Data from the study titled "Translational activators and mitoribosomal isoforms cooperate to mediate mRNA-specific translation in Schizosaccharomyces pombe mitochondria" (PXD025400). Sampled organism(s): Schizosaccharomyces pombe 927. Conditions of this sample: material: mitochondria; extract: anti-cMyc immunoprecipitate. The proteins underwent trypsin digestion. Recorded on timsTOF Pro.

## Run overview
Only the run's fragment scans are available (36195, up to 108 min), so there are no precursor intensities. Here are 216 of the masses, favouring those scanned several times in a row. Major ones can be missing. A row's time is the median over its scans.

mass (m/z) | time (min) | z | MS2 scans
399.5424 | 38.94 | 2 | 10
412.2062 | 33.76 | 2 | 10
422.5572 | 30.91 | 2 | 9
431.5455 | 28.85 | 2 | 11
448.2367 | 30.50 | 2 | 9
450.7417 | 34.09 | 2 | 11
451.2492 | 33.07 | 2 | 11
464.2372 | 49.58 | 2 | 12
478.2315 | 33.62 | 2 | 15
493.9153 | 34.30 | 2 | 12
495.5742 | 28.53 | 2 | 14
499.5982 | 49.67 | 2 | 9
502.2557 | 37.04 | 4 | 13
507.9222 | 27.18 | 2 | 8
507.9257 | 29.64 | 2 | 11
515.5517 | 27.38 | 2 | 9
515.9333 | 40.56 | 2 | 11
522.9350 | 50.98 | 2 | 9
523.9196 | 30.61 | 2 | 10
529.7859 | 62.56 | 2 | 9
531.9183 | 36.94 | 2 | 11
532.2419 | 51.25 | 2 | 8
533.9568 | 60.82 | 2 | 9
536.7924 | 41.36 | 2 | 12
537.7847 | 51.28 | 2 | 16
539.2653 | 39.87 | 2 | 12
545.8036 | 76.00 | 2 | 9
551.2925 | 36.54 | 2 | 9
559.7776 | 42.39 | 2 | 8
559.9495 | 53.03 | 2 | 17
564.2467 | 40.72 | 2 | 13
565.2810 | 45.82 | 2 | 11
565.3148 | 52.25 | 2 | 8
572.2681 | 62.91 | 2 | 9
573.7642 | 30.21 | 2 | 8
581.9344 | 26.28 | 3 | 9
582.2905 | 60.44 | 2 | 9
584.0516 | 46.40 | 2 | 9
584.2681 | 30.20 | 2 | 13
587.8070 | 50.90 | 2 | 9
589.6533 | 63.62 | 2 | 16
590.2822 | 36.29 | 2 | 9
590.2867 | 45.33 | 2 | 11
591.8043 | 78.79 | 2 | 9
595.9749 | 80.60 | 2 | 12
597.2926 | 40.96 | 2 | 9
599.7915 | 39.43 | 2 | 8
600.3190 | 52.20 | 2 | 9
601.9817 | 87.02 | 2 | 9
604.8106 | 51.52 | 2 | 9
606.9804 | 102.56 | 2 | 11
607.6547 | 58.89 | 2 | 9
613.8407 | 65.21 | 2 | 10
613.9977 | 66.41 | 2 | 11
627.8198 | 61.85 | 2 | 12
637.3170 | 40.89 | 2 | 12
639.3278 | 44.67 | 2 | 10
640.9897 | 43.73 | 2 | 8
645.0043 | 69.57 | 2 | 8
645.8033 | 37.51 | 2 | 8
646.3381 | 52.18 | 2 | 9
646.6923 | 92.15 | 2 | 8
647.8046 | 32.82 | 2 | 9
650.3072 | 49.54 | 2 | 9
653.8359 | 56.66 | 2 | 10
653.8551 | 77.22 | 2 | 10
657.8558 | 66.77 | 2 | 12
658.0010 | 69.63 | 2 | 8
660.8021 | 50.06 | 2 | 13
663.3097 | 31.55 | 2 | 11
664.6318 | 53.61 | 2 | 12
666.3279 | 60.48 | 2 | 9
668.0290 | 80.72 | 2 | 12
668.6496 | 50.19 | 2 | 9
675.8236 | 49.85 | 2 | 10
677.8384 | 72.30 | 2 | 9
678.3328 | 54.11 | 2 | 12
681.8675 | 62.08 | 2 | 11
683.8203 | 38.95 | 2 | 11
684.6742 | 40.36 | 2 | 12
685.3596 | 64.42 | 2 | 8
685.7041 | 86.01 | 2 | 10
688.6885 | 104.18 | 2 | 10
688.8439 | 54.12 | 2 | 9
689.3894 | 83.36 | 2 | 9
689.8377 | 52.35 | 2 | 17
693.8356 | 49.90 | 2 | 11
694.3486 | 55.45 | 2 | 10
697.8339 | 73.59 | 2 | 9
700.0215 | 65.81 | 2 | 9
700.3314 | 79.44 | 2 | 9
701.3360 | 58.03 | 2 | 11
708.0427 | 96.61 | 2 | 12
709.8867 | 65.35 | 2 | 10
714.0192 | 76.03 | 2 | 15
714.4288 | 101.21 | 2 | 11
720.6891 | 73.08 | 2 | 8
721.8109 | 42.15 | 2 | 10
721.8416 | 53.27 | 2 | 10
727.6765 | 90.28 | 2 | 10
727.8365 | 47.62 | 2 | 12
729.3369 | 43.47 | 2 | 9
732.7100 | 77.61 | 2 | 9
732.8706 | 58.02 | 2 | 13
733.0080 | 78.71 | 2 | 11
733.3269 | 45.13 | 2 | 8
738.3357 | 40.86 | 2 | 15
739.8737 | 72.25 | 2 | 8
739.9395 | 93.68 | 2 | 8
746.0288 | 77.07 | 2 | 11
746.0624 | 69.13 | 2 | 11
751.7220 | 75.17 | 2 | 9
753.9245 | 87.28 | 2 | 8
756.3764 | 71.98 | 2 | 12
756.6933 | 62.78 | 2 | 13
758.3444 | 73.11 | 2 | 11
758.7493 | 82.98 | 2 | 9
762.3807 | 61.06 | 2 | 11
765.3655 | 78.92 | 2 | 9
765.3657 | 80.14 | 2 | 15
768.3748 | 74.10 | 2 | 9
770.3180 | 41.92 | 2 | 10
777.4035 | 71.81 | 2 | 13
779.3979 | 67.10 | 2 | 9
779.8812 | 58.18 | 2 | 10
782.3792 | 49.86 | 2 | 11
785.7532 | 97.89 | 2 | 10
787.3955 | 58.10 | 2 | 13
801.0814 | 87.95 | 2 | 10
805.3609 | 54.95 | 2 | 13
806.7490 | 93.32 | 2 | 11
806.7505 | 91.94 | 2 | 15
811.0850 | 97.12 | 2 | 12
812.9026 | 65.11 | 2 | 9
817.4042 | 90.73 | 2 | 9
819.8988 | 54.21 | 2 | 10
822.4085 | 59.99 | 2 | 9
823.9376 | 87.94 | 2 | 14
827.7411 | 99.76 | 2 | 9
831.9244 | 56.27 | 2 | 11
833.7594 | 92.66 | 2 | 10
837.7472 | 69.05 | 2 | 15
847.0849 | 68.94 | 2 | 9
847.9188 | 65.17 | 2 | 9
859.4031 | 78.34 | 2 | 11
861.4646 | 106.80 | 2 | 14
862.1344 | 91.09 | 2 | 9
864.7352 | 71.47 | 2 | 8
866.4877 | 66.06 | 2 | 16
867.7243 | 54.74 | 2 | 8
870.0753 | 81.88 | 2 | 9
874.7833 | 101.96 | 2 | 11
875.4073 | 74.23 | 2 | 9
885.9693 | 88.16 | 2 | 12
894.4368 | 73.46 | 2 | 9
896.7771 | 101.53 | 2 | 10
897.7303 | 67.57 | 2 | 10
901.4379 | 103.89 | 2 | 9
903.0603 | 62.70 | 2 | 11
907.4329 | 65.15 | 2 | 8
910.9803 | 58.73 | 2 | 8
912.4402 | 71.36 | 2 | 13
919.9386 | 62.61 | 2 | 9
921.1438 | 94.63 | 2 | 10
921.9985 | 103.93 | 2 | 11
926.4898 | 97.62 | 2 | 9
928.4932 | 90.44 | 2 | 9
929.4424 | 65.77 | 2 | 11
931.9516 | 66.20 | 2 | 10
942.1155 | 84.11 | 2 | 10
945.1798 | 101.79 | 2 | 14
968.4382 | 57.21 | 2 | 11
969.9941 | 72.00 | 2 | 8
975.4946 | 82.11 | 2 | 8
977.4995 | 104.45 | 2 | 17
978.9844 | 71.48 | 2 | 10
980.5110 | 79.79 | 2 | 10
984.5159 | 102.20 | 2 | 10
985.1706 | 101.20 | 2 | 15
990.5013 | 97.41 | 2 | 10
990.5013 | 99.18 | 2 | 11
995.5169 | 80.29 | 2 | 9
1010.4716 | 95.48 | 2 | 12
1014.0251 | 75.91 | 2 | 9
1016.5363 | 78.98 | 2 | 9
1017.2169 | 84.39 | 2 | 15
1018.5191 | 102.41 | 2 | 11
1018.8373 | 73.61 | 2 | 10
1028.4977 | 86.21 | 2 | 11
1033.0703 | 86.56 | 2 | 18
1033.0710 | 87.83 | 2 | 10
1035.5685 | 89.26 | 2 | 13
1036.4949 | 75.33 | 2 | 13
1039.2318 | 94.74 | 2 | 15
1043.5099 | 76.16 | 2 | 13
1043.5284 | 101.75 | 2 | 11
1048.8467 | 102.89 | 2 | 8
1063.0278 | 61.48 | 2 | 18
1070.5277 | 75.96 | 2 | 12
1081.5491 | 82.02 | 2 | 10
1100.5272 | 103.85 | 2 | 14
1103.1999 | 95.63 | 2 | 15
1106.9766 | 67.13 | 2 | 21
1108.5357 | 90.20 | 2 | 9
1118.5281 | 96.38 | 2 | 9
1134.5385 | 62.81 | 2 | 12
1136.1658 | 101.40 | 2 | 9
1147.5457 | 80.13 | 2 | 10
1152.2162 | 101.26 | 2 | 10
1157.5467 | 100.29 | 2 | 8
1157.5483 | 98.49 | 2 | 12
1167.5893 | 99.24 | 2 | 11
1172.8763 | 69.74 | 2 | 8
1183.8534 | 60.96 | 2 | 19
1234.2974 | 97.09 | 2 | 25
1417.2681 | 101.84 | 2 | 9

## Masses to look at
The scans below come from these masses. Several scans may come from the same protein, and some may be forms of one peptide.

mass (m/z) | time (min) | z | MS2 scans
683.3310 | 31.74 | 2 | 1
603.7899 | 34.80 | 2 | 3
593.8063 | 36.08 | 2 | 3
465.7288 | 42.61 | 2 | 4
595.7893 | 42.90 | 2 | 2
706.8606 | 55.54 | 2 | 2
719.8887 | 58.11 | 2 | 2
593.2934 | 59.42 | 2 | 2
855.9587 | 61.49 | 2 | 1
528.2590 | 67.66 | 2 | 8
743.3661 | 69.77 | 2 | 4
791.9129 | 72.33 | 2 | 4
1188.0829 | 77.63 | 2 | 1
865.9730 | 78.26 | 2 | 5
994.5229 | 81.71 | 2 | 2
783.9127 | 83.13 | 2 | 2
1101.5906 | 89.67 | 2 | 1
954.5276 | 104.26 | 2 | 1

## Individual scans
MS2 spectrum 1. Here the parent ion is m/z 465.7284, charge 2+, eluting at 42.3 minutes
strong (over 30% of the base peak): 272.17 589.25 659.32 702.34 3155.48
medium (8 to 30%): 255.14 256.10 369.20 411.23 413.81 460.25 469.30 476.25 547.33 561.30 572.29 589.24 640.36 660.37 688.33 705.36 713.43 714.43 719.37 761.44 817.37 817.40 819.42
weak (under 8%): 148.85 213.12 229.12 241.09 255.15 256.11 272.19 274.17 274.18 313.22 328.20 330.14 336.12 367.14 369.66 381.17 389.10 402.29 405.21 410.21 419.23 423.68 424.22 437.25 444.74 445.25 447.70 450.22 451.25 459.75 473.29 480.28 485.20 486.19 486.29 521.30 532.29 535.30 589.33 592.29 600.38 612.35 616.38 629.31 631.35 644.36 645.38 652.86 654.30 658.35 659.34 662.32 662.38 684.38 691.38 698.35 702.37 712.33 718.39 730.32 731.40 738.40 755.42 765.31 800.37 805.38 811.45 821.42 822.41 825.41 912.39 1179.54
Rank 1: IDISDDPR (0.98)
Ion assignments:
272.17	y2
589.25	y5
702.34	y6
817.37	y7
229.12	b2
255.15	y2-NH3
485.20	y4-NH3
411.23	b4-H2O

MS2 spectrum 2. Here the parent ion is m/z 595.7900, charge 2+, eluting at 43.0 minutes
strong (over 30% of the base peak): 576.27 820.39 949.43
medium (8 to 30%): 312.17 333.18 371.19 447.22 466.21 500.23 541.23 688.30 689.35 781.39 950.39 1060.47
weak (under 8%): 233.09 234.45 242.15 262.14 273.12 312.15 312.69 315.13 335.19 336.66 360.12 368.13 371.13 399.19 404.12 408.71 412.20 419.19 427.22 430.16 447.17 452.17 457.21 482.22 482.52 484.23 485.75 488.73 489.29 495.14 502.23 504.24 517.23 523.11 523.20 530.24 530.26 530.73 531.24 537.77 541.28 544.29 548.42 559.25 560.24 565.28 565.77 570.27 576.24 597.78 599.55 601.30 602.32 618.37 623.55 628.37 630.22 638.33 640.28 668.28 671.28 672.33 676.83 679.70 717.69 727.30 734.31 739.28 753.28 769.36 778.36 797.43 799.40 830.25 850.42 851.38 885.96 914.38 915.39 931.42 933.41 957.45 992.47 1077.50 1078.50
Rank 1: IQEMIENADK (0.99)
Ion assignments:
262.14	y2
447.22	y4
576.27	y5
689.35	y6
820.39	y7
949.43	y8
1077.50	y9
242.15	b2
371.19	b3
502.23	b4
672.33	y6-NH3
336.66	y6-NH3^2
931.42	y8-H2O
466.21	y8-H2O^2
1060.47	y9-NH3
530.24	y9-H2O^2
530.73	y9-NH3^2
484.23	b4-H2O
315.13	int ENA
430.16	int ENAD
1078.50	y9 M+1

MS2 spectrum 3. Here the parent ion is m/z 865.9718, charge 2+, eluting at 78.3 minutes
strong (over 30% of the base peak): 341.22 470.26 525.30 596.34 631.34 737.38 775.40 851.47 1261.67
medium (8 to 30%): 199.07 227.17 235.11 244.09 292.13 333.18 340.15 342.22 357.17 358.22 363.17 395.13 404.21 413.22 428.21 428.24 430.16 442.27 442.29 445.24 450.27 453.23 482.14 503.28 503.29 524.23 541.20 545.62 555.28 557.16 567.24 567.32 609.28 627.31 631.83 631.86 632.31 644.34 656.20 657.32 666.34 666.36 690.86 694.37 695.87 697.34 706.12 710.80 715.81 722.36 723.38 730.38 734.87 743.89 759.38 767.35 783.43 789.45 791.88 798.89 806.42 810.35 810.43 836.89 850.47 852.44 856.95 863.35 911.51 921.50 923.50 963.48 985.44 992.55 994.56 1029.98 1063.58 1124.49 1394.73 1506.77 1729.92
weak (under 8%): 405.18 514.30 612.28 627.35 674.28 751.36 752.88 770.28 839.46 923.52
Rank 1: IINEPTAAAIAYGLDAK (0.99)
Ion assignments:
333.18	y3
503.28	y5
666.34	y6
737.38	y7
850.47	y8
921.50	y9
992.55	y10
1063.58	y11
1261.67	y13
631.34	y13^2
695.87	y14^2
752.88	y15^2
227.17	b2
341.22	b3
470.26	b4
567.32	b5
810.43	b8
994.56	b10
428.24	y4-H2O
743.89	y15-H2O^2
453.23	b4-NH3
722.36	b7-NH3
442.27	a4
856.95	parent-H2O^2
292.13	int AYG
357.17	int INE
525.30	int PTAAAI

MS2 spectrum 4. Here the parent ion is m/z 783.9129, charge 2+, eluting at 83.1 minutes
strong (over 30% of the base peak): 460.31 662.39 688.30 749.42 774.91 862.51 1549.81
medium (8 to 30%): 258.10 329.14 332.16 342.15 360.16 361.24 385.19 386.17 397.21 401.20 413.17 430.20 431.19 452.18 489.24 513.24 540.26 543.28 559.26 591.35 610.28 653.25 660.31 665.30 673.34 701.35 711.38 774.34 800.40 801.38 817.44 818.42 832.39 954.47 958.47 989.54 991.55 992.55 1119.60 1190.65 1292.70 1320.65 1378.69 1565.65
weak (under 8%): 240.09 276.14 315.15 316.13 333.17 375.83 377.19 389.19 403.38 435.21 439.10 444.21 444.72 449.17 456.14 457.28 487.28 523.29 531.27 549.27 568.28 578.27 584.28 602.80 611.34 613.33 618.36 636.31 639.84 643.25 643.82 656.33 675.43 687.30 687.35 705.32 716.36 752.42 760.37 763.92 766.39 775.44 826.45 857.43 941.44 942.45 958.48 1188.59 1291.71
Rank 1: QFTAQEISAMVLTK (0.99)
Ion assignments:
361.24	y3
460.31	y4
591.35	y5
662.39	y6
749.42	y7
862.51	y8
991.55	y9
1119.60	y10
1190.65	y11
1291.71	y12
276.14	b2
377.19	b3
705.32	b6
818.42	b7
487.28	y9-H2O^2
711.38	y13-NH3^2
360.16	b3-NH3
431.19	b4-NH3
559.26	b5-NH3
687.30	b6-H2O
688.30	b6-NH3
800.40	b7-H2O
801.38	b7-NH3
958.47	b9-H2O
1188.59	b11-H2O
774.91	parent-H2O^2
389.19	int SAMV

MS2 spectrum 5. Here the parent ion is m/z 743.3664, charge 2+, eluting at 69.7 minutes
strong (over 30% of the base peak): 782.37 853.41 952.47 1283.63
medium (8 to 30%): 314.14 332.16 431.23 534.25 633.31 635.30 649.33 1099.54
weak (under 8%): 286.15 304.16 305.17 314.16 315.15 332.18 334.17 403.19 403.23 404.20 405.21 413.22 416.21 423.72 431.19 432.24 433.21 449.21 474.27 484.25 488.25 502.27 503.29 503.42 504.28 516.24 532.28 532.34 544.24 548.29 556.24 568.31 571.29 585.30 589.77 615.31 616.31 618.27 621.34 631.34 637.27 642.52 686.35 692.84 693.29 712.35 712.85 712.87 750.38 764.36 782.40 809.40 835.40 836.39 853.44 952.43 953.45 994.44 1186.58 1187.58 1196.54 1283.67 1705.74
Rank 1: TTPSFVAFTETER (0.99)
Ion assignments:
304.16	y2
405.21	y3
635.30	y5
782.37	y6
853.41	y7
1099.54	y9
1186.58	y10
1283.63	y11
692.84	y12^2
534.25	b5
952.47	b9
286.15	y2-H2O
618.27	y5-NH3
764.36	y6-H2O
835.40	y7-H2O
836.39	y7-NH3
516.24	b5-H2O
615.31	b6-H2O
686.35	b7-H2O
332.16	int PSF
431.23	int PSFV
433.21	int TPSF
502.27	int PSFVA
649.33	int PSFVAF
1187.58	y10 M+1

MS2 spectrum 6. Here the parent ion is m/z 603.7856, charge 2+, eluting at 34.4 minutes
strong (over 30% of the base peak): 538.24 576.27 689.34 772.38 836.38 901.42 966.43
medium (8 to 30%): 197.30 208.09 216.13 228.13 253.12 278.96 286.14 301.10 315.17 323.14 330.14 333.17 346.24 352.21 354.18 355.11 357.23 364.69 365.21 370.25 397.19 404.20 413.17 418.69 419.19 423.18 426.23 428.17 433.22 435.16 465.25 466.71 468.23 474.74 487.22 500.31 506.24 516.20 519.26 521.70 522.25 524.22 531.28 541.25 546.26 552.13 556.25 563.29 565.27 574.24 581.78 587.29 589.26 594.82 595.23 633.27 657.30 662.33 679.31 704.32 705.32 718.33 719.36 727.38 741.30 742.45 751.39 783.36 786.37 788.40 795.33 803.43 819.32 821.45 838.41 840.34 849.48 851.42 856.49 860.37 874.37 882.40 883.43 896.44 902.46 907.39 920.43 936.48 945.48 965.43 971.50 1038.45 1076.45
Against scan 2, the neutral mass is about 15.99 Da heavier. Shared peaks include scan 2's y5 and y6. Moved by the same mass: that scan's y7 to 836.38, y8 to 965.43.
Rank 1: IQEM[Oxidation]IENADK (0.98)
Ion assignments:
333.17	y3
576.27	y5
689.34	y6
836.38	y7
418.69	y7^2
965.43	y8
315.17	y3-H2O
772.38	y7-CH4SO
901.42	y8-CH4SO
1076.45	y9-NH3
538.24	y9-H2O^2

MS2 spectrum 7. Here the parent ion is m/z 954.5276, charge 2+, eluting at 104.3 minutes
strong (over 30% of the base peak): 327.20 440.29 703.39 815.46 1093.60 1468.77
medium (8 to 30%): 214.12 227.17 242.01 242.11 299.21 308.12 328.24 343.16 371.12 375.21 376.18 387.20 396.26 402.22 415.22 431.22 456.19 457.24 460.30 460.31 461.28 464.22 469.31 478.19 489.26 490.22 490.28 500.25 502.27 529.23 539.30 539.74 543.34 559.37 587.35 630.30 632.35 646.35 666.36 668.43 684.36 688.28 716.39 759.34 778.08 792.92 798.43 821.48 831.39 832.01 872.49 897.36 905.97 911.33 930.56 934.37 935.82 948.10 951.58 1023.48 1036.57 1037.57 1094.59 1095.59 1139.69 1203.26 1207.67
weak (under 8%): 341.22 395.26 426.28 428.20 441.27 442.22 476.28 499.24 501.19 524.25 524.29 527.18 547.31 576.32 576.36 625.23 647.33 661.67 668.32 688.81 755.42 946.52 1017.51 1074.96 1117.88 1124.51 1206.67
Rank 1: NVLIFDLGGGTFDVSLLK (0.99)
Ion assignments:
460.31	y4
559.37	y5
821.48	y7
490.28	y9^2
1036.57	y10
1093.60	y11
1206.67	y12
1468.77	y14
214.12	b2
327.20	b3
440.29	b4
587.35	b5
815.46	b7
872.49	b8
684.36	b6-H2O
798.43	b7-NH3
299.21	a3
343.16	int DLGG
376.18	int IFD
415.22	int DVSL
1207.67	y12 M+1

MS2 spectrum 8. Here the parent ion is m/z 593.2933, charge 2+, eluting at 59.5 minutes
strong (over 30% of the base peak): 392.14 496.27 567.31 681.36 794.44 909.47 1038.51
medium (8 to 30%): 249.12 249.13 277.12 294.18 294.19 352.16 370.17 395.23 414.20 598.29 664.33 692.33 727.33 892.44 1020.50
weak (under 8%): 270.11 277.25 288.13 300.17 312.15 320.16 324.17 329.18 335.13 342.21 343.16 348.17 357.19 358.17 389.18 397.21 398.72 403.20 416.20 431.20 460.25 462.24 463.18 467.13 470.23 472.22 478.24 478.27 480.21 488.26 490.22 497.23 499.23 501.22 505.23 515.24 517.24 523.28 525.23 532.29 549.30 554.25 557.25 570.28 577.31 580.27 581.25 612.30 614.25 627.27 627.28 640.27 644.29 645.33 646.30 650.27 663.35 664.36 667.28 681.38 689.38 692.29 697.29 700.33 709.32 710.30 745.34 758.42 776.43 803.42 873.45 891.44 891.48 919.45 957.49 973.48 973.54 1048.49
Rank 1: FEDINATTFK (0.99)
Ion assignments:
294.18	y2
395.23	y3
496.27	y4
567.31	y5
681.36	y6
794.44	y7
909.47	y8
1038.51	y9
277.12	b2
392.14	b3
505.23	b4
478.27	y4-H2O
549.30	y5-H2O
663.35	y6-H2O
664.33	y6-NH3
776.43	y7-H2O
891.44	y8-H2O
892.44	y8-NH3
1020.50	y9-H2O
249.12	a2
343.16	int DIN
414.20	int DINA

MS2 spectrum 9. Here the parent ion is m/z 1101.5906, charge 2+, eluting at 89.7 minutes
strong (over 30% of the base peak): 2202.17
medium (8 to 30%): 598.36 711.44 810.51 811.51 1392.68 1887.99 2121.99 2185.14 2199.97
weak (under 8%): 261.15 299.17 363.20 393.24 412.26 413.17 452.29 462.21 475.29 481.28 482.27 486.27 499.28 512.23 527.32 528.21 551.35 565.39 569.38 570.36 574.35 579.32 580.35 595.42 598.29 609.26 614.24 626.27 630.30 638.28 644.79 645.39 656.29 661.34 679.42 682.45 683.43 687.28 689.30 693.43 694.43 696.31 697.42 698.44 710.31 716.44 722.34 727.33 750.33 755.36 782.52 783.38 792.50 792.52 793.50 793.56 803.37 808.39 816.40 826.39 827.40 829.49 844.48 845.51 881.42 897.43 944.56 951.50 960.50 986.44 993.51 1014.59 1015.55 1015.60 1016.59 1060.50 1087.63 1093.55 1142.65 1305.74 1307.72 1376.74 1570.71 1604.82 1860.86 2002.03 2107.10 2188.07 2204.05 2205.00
Rank 1: SINPDEAVAYGAAVQAAVLTNK (0.90)
Ion assignments:
261.15	y2
475.29	y4
574.35	y5
645.39	y6
716.44	y7
844.48	y8
1014.59	y10
1142.65	y12
1305.74	y13
1376.74	y14
1887.99	y19
2002.03	y20
656.29	b6
727.33	b7
826.39	b8
897.43	b9
1060.50	b10
638.28	b6-H2O
710.31	b7-NH3
808.39	b8-H2O

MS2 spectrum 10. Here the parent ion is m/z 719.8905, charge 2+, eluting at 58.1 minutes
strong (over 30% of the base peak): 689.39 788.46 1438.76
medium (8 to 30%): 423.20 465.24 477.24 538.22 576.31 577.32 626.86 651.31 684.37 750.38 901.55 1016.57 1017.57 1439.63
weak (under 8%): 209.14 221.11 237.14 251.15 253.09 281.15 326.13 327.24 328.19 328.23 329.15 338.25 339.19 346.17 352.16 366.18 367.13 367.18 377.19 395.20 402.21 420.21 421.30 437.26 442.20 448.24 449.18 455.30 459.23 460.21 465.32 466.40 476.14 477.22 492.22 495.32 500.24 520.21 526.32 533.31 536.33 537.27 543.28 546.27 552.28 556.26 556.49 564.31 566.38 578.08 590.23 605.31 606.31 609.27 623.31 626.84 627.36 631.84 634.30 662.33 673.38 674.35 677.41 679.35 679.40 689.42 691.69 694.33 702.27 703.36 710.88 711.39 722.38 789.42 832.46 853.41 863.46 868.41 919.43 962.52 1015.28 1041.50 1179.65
Rank 1: ADVHDIVLVGGSTR (0.99)
Ion assignments:
420.21	y4
477.24	y5
576.31	y6
689.39	y7
788.46	y8
901.55	y9
1016.57	y10
577.32	y11^2
626.86	y12^2
684.37	y13^2
423.20	b4
538.22	b5
651.31	b6
750.38	b7
863.46	b8
962.52	b9
346.17	y3-NH3
402.21	y4-H2O
459.23	y5-H2O
460.21	y5-NH3
520.21	b5-H2O
395.20	a4
623.31	a6
722.38	a7
710.88	parent-H2O^2
1438.76	parent
253.09	int HD
328.19	int DIV
366.18	int HDI
465.24	int VHDI
711.39	parent-H2O^2 M+1

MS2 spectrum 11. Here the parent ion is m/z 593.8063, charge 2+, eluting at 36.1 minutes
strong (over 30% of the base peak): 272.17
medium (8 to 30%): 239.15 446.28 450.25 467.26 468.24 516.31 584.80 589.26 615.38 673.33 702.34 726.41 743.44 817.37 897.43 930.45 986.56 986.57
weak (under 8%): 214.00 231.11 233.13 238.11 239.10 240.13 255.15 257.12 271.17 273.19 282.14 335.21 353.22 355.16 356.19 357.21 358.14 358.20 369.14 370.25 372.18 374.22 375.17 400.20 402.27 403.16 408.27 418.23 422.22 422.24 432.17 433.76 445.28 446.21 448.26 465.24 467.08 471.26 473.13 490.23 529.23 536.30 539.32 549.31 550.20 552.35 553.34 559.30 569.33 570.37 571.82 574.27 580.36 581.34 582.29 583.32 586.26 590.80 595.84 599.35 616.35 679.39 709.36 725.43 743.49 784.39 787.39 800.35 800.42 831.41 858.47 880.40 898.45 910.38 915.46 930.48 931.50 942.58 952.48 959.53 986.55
Relative to scan 1, this peptide measures about 256.16 Da heavier. The peaks in common include that scan's y2, y5, y6 and y7.
Rank 1: QKIDISDDPR (0.99)
Ion assignments:
272.17	y2
589.26	y5
702.34	y6
817.37	y7
930.45	y8
370.25	b3
800.42	b7
255.15	y2-NH3
239.15	b2-H2O
240.13	b2-NH3
353.22	b3-NH3
467.26	b4-H2O
468.24	b4-NH3
581.34	b5-NH3
897.43	b8-H2O
584.80	parent-H2O^2

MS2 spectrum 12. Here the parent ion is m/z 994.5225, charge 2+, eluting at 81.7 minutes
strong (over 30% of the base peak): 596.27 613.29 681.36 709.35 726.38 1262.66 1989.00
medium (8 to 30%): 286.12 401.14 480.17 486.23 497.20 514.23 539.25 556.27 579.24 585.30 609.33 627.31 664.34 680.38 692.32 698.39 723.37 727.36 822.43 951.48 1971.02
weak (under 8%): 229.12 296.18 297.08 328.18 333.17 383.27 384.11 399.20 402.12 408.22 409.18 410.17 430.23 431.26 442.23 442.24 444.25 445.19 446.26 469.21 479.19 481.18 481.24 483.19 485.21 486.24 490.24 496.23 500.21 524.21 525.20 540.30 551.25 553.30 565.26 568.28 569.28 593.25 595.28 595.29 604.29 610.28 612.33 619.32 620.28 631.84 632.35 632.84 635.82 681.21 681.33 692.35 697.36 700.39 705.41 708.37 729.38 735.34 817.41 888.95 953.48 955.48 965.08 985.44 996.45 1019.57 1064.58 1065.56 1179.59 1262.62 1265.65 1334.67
Rank 1: VIDNNGIPTIEVNYLGEK (0.99)
Ion assignments:
333.17	y3
446.26	y4
609.33	y5
723.37	y6
822.43	y7
951.48	y8
1064.58	y9
1262.66	y11
631.84	y11^2
328.18	b3
442.23	b4
556.27	b5
613.29	b6
726.38	b7
539.25	b5-NH3
595.28	b6-H2O
596.27	b6-NH3
708.37	b7-H2O
709.35	b7-NH3
585.30	a6
698.39	a7
229.12	int ID
286.12	int NNG
399.20	int NNGI
401.14	int DNNG
540.30	int PTIEV

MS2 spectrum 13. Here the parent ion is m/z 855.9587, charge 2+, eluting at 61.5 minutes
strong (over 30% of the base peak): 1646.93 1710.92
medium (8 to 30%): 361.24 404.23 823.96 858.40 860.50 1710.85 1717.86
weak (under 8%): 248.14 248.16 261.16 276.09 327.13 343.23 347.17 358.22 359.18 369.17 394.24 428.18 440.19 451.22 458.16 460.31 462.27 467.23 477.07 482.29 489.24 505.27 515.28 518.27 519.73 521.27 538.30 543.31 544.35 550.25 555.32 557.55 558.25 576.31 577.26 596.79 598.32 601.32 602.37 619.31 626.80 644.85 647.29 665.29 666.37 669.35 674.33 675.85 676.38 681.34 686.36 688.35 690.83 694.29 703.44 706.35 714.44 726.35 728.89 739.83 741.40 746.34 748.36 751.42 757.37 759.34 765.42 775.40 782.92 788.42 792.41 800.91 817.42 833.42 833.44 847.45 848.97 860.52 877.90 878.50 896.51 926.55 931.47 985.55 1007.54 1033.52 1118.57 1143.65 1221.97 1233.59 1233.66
Rank 1: KQFTAQEISAM[Oxidation]VLTK (0.99)
Ion assignments:
248.16	y2
361.24	y3
460.31	y4
765.42	y7
878.50	y8
1007.54	y9
404.23	b3
505.27	b4
576.31	b5
833.42	b7
1033.52	b9
675.85	b12^2
782.92	b14^2
343.23	y3-H2O
860.50	y8-H2O
1118.57	y10-NH3
686.36	b6-H2O
1233.59	b11-H2O
823.96	parent-CH4SO^2
847.45	parent-NH3^2
1710.92	parent

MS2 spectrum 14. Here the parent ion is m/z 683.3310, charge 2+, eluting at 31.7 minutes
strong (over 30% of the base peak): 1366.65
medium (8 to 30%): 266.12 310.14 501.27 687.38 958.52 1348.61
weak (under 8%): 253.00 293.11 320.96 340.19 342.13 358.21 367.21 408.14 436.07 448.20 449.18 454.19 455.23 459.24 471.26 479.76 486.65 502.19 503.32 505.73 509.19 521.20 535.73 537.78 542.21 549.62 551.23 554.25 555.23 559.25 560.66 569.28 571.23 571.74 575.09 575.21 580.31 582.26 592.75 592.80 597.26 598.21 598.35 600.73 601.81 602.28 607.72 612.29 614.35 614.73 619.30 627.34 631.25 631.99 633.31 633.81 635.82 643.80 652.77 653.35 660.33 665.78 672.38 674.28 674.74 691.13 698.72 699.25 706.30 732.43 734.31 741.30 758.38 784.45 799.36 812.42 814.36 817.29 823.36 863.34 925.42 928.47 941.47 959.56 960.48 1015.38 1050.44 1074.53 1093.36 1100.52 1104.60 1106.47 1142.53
Rank 1: YEDPETQKDIK (0.90)
Ion assignments:
503.32	y4
732.43	y6
958.52	y8
479.76	y8^2
601.81	y10^2
293.11	b2
408.14	b3
863.34	b7
1106.47	b9
614.35	y5-NH3
592.80	y10-H2O^2

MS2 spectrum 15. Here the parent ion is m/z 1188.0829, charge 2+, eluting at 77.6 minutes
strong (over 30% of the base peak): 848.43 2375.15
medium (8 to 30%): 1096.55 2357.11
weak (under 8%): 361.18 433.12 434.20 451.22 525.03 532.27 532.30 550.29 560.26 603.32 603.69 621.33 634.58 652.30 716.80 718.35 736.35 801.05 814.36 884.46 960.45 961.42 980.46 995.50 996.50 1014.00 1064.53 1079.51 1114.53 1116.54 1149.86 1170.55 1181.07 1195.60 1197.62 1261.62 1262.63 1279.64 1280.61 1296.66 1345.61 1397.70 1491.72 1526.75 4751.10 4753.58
Rank 1: TFTTVADNQTTVTFPVYQGER (0.99)
Ion assignments:
361.18	y3
652.30	y5
848.43	y7
995.50	y8
1096.55	y9
1195.60	y10
1296.66	y11
1397.70	y12
451.22	b4
550.29	b5
621.33	b6
736.35	b7
1079.51	b10
1279.64	y11-NH3
532.27	b5-H2O
603.32	b6-H2O
718.35	b7-H2O
960.45	b9-H2O
961.42	b9-NH3
1261.62	b12-H2O
2375.15	parent
1262.63	b12-H2O M+1

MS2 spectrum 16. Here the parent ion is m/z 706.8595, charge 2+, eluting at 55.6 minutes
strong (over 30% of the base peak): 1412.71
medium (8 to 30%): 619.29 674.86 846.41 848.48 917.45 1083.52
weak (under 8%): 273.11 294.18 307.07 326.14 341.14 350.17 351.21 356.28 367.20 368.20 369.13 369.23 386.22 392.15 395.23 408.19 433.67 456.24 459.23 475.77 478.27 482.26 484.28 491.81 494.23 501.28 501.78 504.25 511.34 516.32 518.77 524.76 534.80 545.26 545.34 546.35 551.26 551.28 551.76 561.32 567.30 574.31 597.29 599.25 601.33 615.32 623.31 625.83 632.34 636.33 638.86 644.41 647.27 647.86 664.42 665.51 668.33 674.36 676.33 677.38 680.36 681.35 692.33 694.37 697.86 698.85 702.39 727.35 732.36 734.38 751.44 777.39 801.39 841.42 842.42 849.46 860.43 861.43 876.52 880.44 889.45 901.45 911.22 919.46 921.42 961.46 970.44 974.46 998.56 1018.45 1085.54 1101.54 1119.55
Against scan 8, this peptide measures about 227.13 Da heavier. Shared peaks include that scan's y2, y3, y5 and y6. Moved by the same mass: that scan's b2 to 504.25 (b4 here), b3 to 619.29 (b5 here), b4 to 732.36 (b6 here).
Rank 1: ARFEDINATTFK (0.99)
Ion assignments:
294.18	y2
395.23	y3
567.30	y5
681.35	y6
504.25	b4
619.29	b5
732.36	b6
846.41	b7
917.45	b8
459.23	b8^2
1119.55	b10
478.27	y4-H2O
1101.54	b10-H2O
551.28	b10-H2O^2
551.76	b10-NH3^2
889.45	a8
697.86	parent-H2O^2
1412.71	parent
350.17	int TTF
392.15	int FED

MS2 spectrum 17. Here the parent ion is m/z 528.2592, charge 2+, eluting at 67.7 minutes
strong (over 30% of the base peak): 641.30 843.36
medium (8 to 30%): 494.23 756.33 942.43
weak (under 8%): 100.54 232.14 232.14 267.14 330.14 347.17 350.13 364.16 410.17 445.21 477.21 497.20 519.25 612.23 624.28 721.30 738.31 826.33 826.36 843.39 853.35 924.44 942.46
Rank 1: LVSDFFDGR (0.99)
Ion assignments:
232.14	y2
347.17	y3
494.23	y4
641.30	y5
756.33	y6
843.36	y7
942.43	y8
477.21	y4-NH3
624.28	y5-NH3
519.25	parent-H2O^2
410.17	int DFF
497.20	int SDFF

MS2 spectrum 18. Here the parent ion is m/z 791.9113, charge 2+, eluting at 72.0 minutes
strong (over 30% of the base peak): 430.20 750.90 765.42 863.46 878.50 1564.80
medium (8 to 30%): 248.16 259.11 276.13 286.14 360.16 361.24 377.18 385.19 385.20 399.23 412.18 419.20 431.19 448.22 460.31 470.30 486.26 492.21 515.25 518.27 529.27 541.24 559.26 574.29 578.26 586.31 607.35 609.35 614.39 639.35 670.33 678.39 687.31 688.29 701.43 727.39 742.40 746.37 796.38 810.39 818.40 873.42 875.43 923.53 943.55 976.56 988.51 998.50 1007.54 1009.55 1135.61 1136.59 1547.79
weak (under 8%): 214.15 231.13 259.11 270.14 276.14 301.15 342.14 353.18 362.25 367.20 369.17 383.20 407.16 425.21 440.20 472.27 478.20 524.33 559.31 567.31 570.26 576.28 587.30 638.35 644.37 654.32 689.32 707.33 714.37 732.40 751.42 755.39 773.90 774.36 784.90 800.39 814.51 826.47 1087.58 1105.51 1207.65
Relative to scan 4, this peptide measures about 16.00 Da heavier. The peaks in common include scan 4's b2, b3, b7, y3 and y4. Shifted by that mass: scan 4's y5 to 607.35, y6 to 678.39, y7 to 765.42, y8 to 878.50, y9 to 1007.54.
Rank 1: QFTAQEISAM[Oxidation]VLTK (0.99)
Ion assignments:
248.16	y2
361.24	y3
460.31	y4
607.35	y5
678.39	y6
765.42	y7
878.50	y8
1007.54	y9
1135.61	y10
276.13	b2
377.18	b3
448.22	b4
576.28	b5
818.40	b7
614.39	y6-CH4SO
943.55	y9-CH4SO
559.31	y10-H2O^2
259.11	b2-NH3
360.16	b3-NH3
430.20	b4-H2O
431.19	b4-NH3
687.31	b6-H2O
688.29	b6-NH3
800.39	b7-H2O
1105.51	b10-H2O

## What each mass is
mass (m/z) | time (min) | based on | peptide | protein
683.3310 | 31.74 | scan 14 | YEDPETQKDIK | sks2
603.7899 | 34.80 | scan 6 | IQEM[Oxidation]IENADK | sks2
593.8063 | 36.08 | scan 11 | QKIDISDDPR | sks2
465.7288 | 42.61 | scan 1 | IDISDDPR | sks2
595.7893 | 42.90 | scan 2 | IQEMIENADK | sks2
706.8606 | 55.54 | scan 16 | ARFEDINATTFK | sks2
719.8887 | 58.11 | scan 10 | ADVHDIVLVGGSTR | sks2
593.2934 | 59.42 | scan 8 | FEDINATTFK | sks2
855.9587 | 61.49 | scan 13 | KQFTAQEISAM[Oxidation]VLTK | sks2
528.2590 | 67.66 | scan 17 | LVSDFFDGR | sks2
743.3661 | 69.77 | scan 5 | TTPSFVAFTETER | sks2
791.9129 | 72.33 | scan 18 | QFTAQEISAM[Oxidation]VLTK | sks2
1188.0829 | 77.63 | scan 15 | TFTTVADNQTTVTFPVYQGER | sks2
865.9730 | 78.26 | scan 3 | IINEPTAAAIAYGLDAK | sks2
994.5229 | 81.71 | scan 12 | VIDNNGIPTIEVNYLGEK | sks2
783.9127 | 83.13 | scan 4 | QFTAQEISAMVLTK | sks2
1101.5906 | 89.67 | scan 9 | SINPDEAVAYGAAVQAAVLTNK | sks2
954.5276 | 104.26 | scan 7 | NVLIFDLGGGTFDVSLLK | sks2

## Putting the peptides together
- Scans 1, 2, 3, 4, 5, 6, 7, 8, 9, 10, 11, 12, 13, 14, 15, 16, 17 and 18: 16 peptides of Ribosome-associated molecular chaperone sks2 (sks2, Q10284). These scans cover residues 39-51, 80-90, 96-128, 174-190, 196-213, 251-260, 302-313, 331-344, 351-359, 364-385, 430-450 and 518-527 of its 613 residues.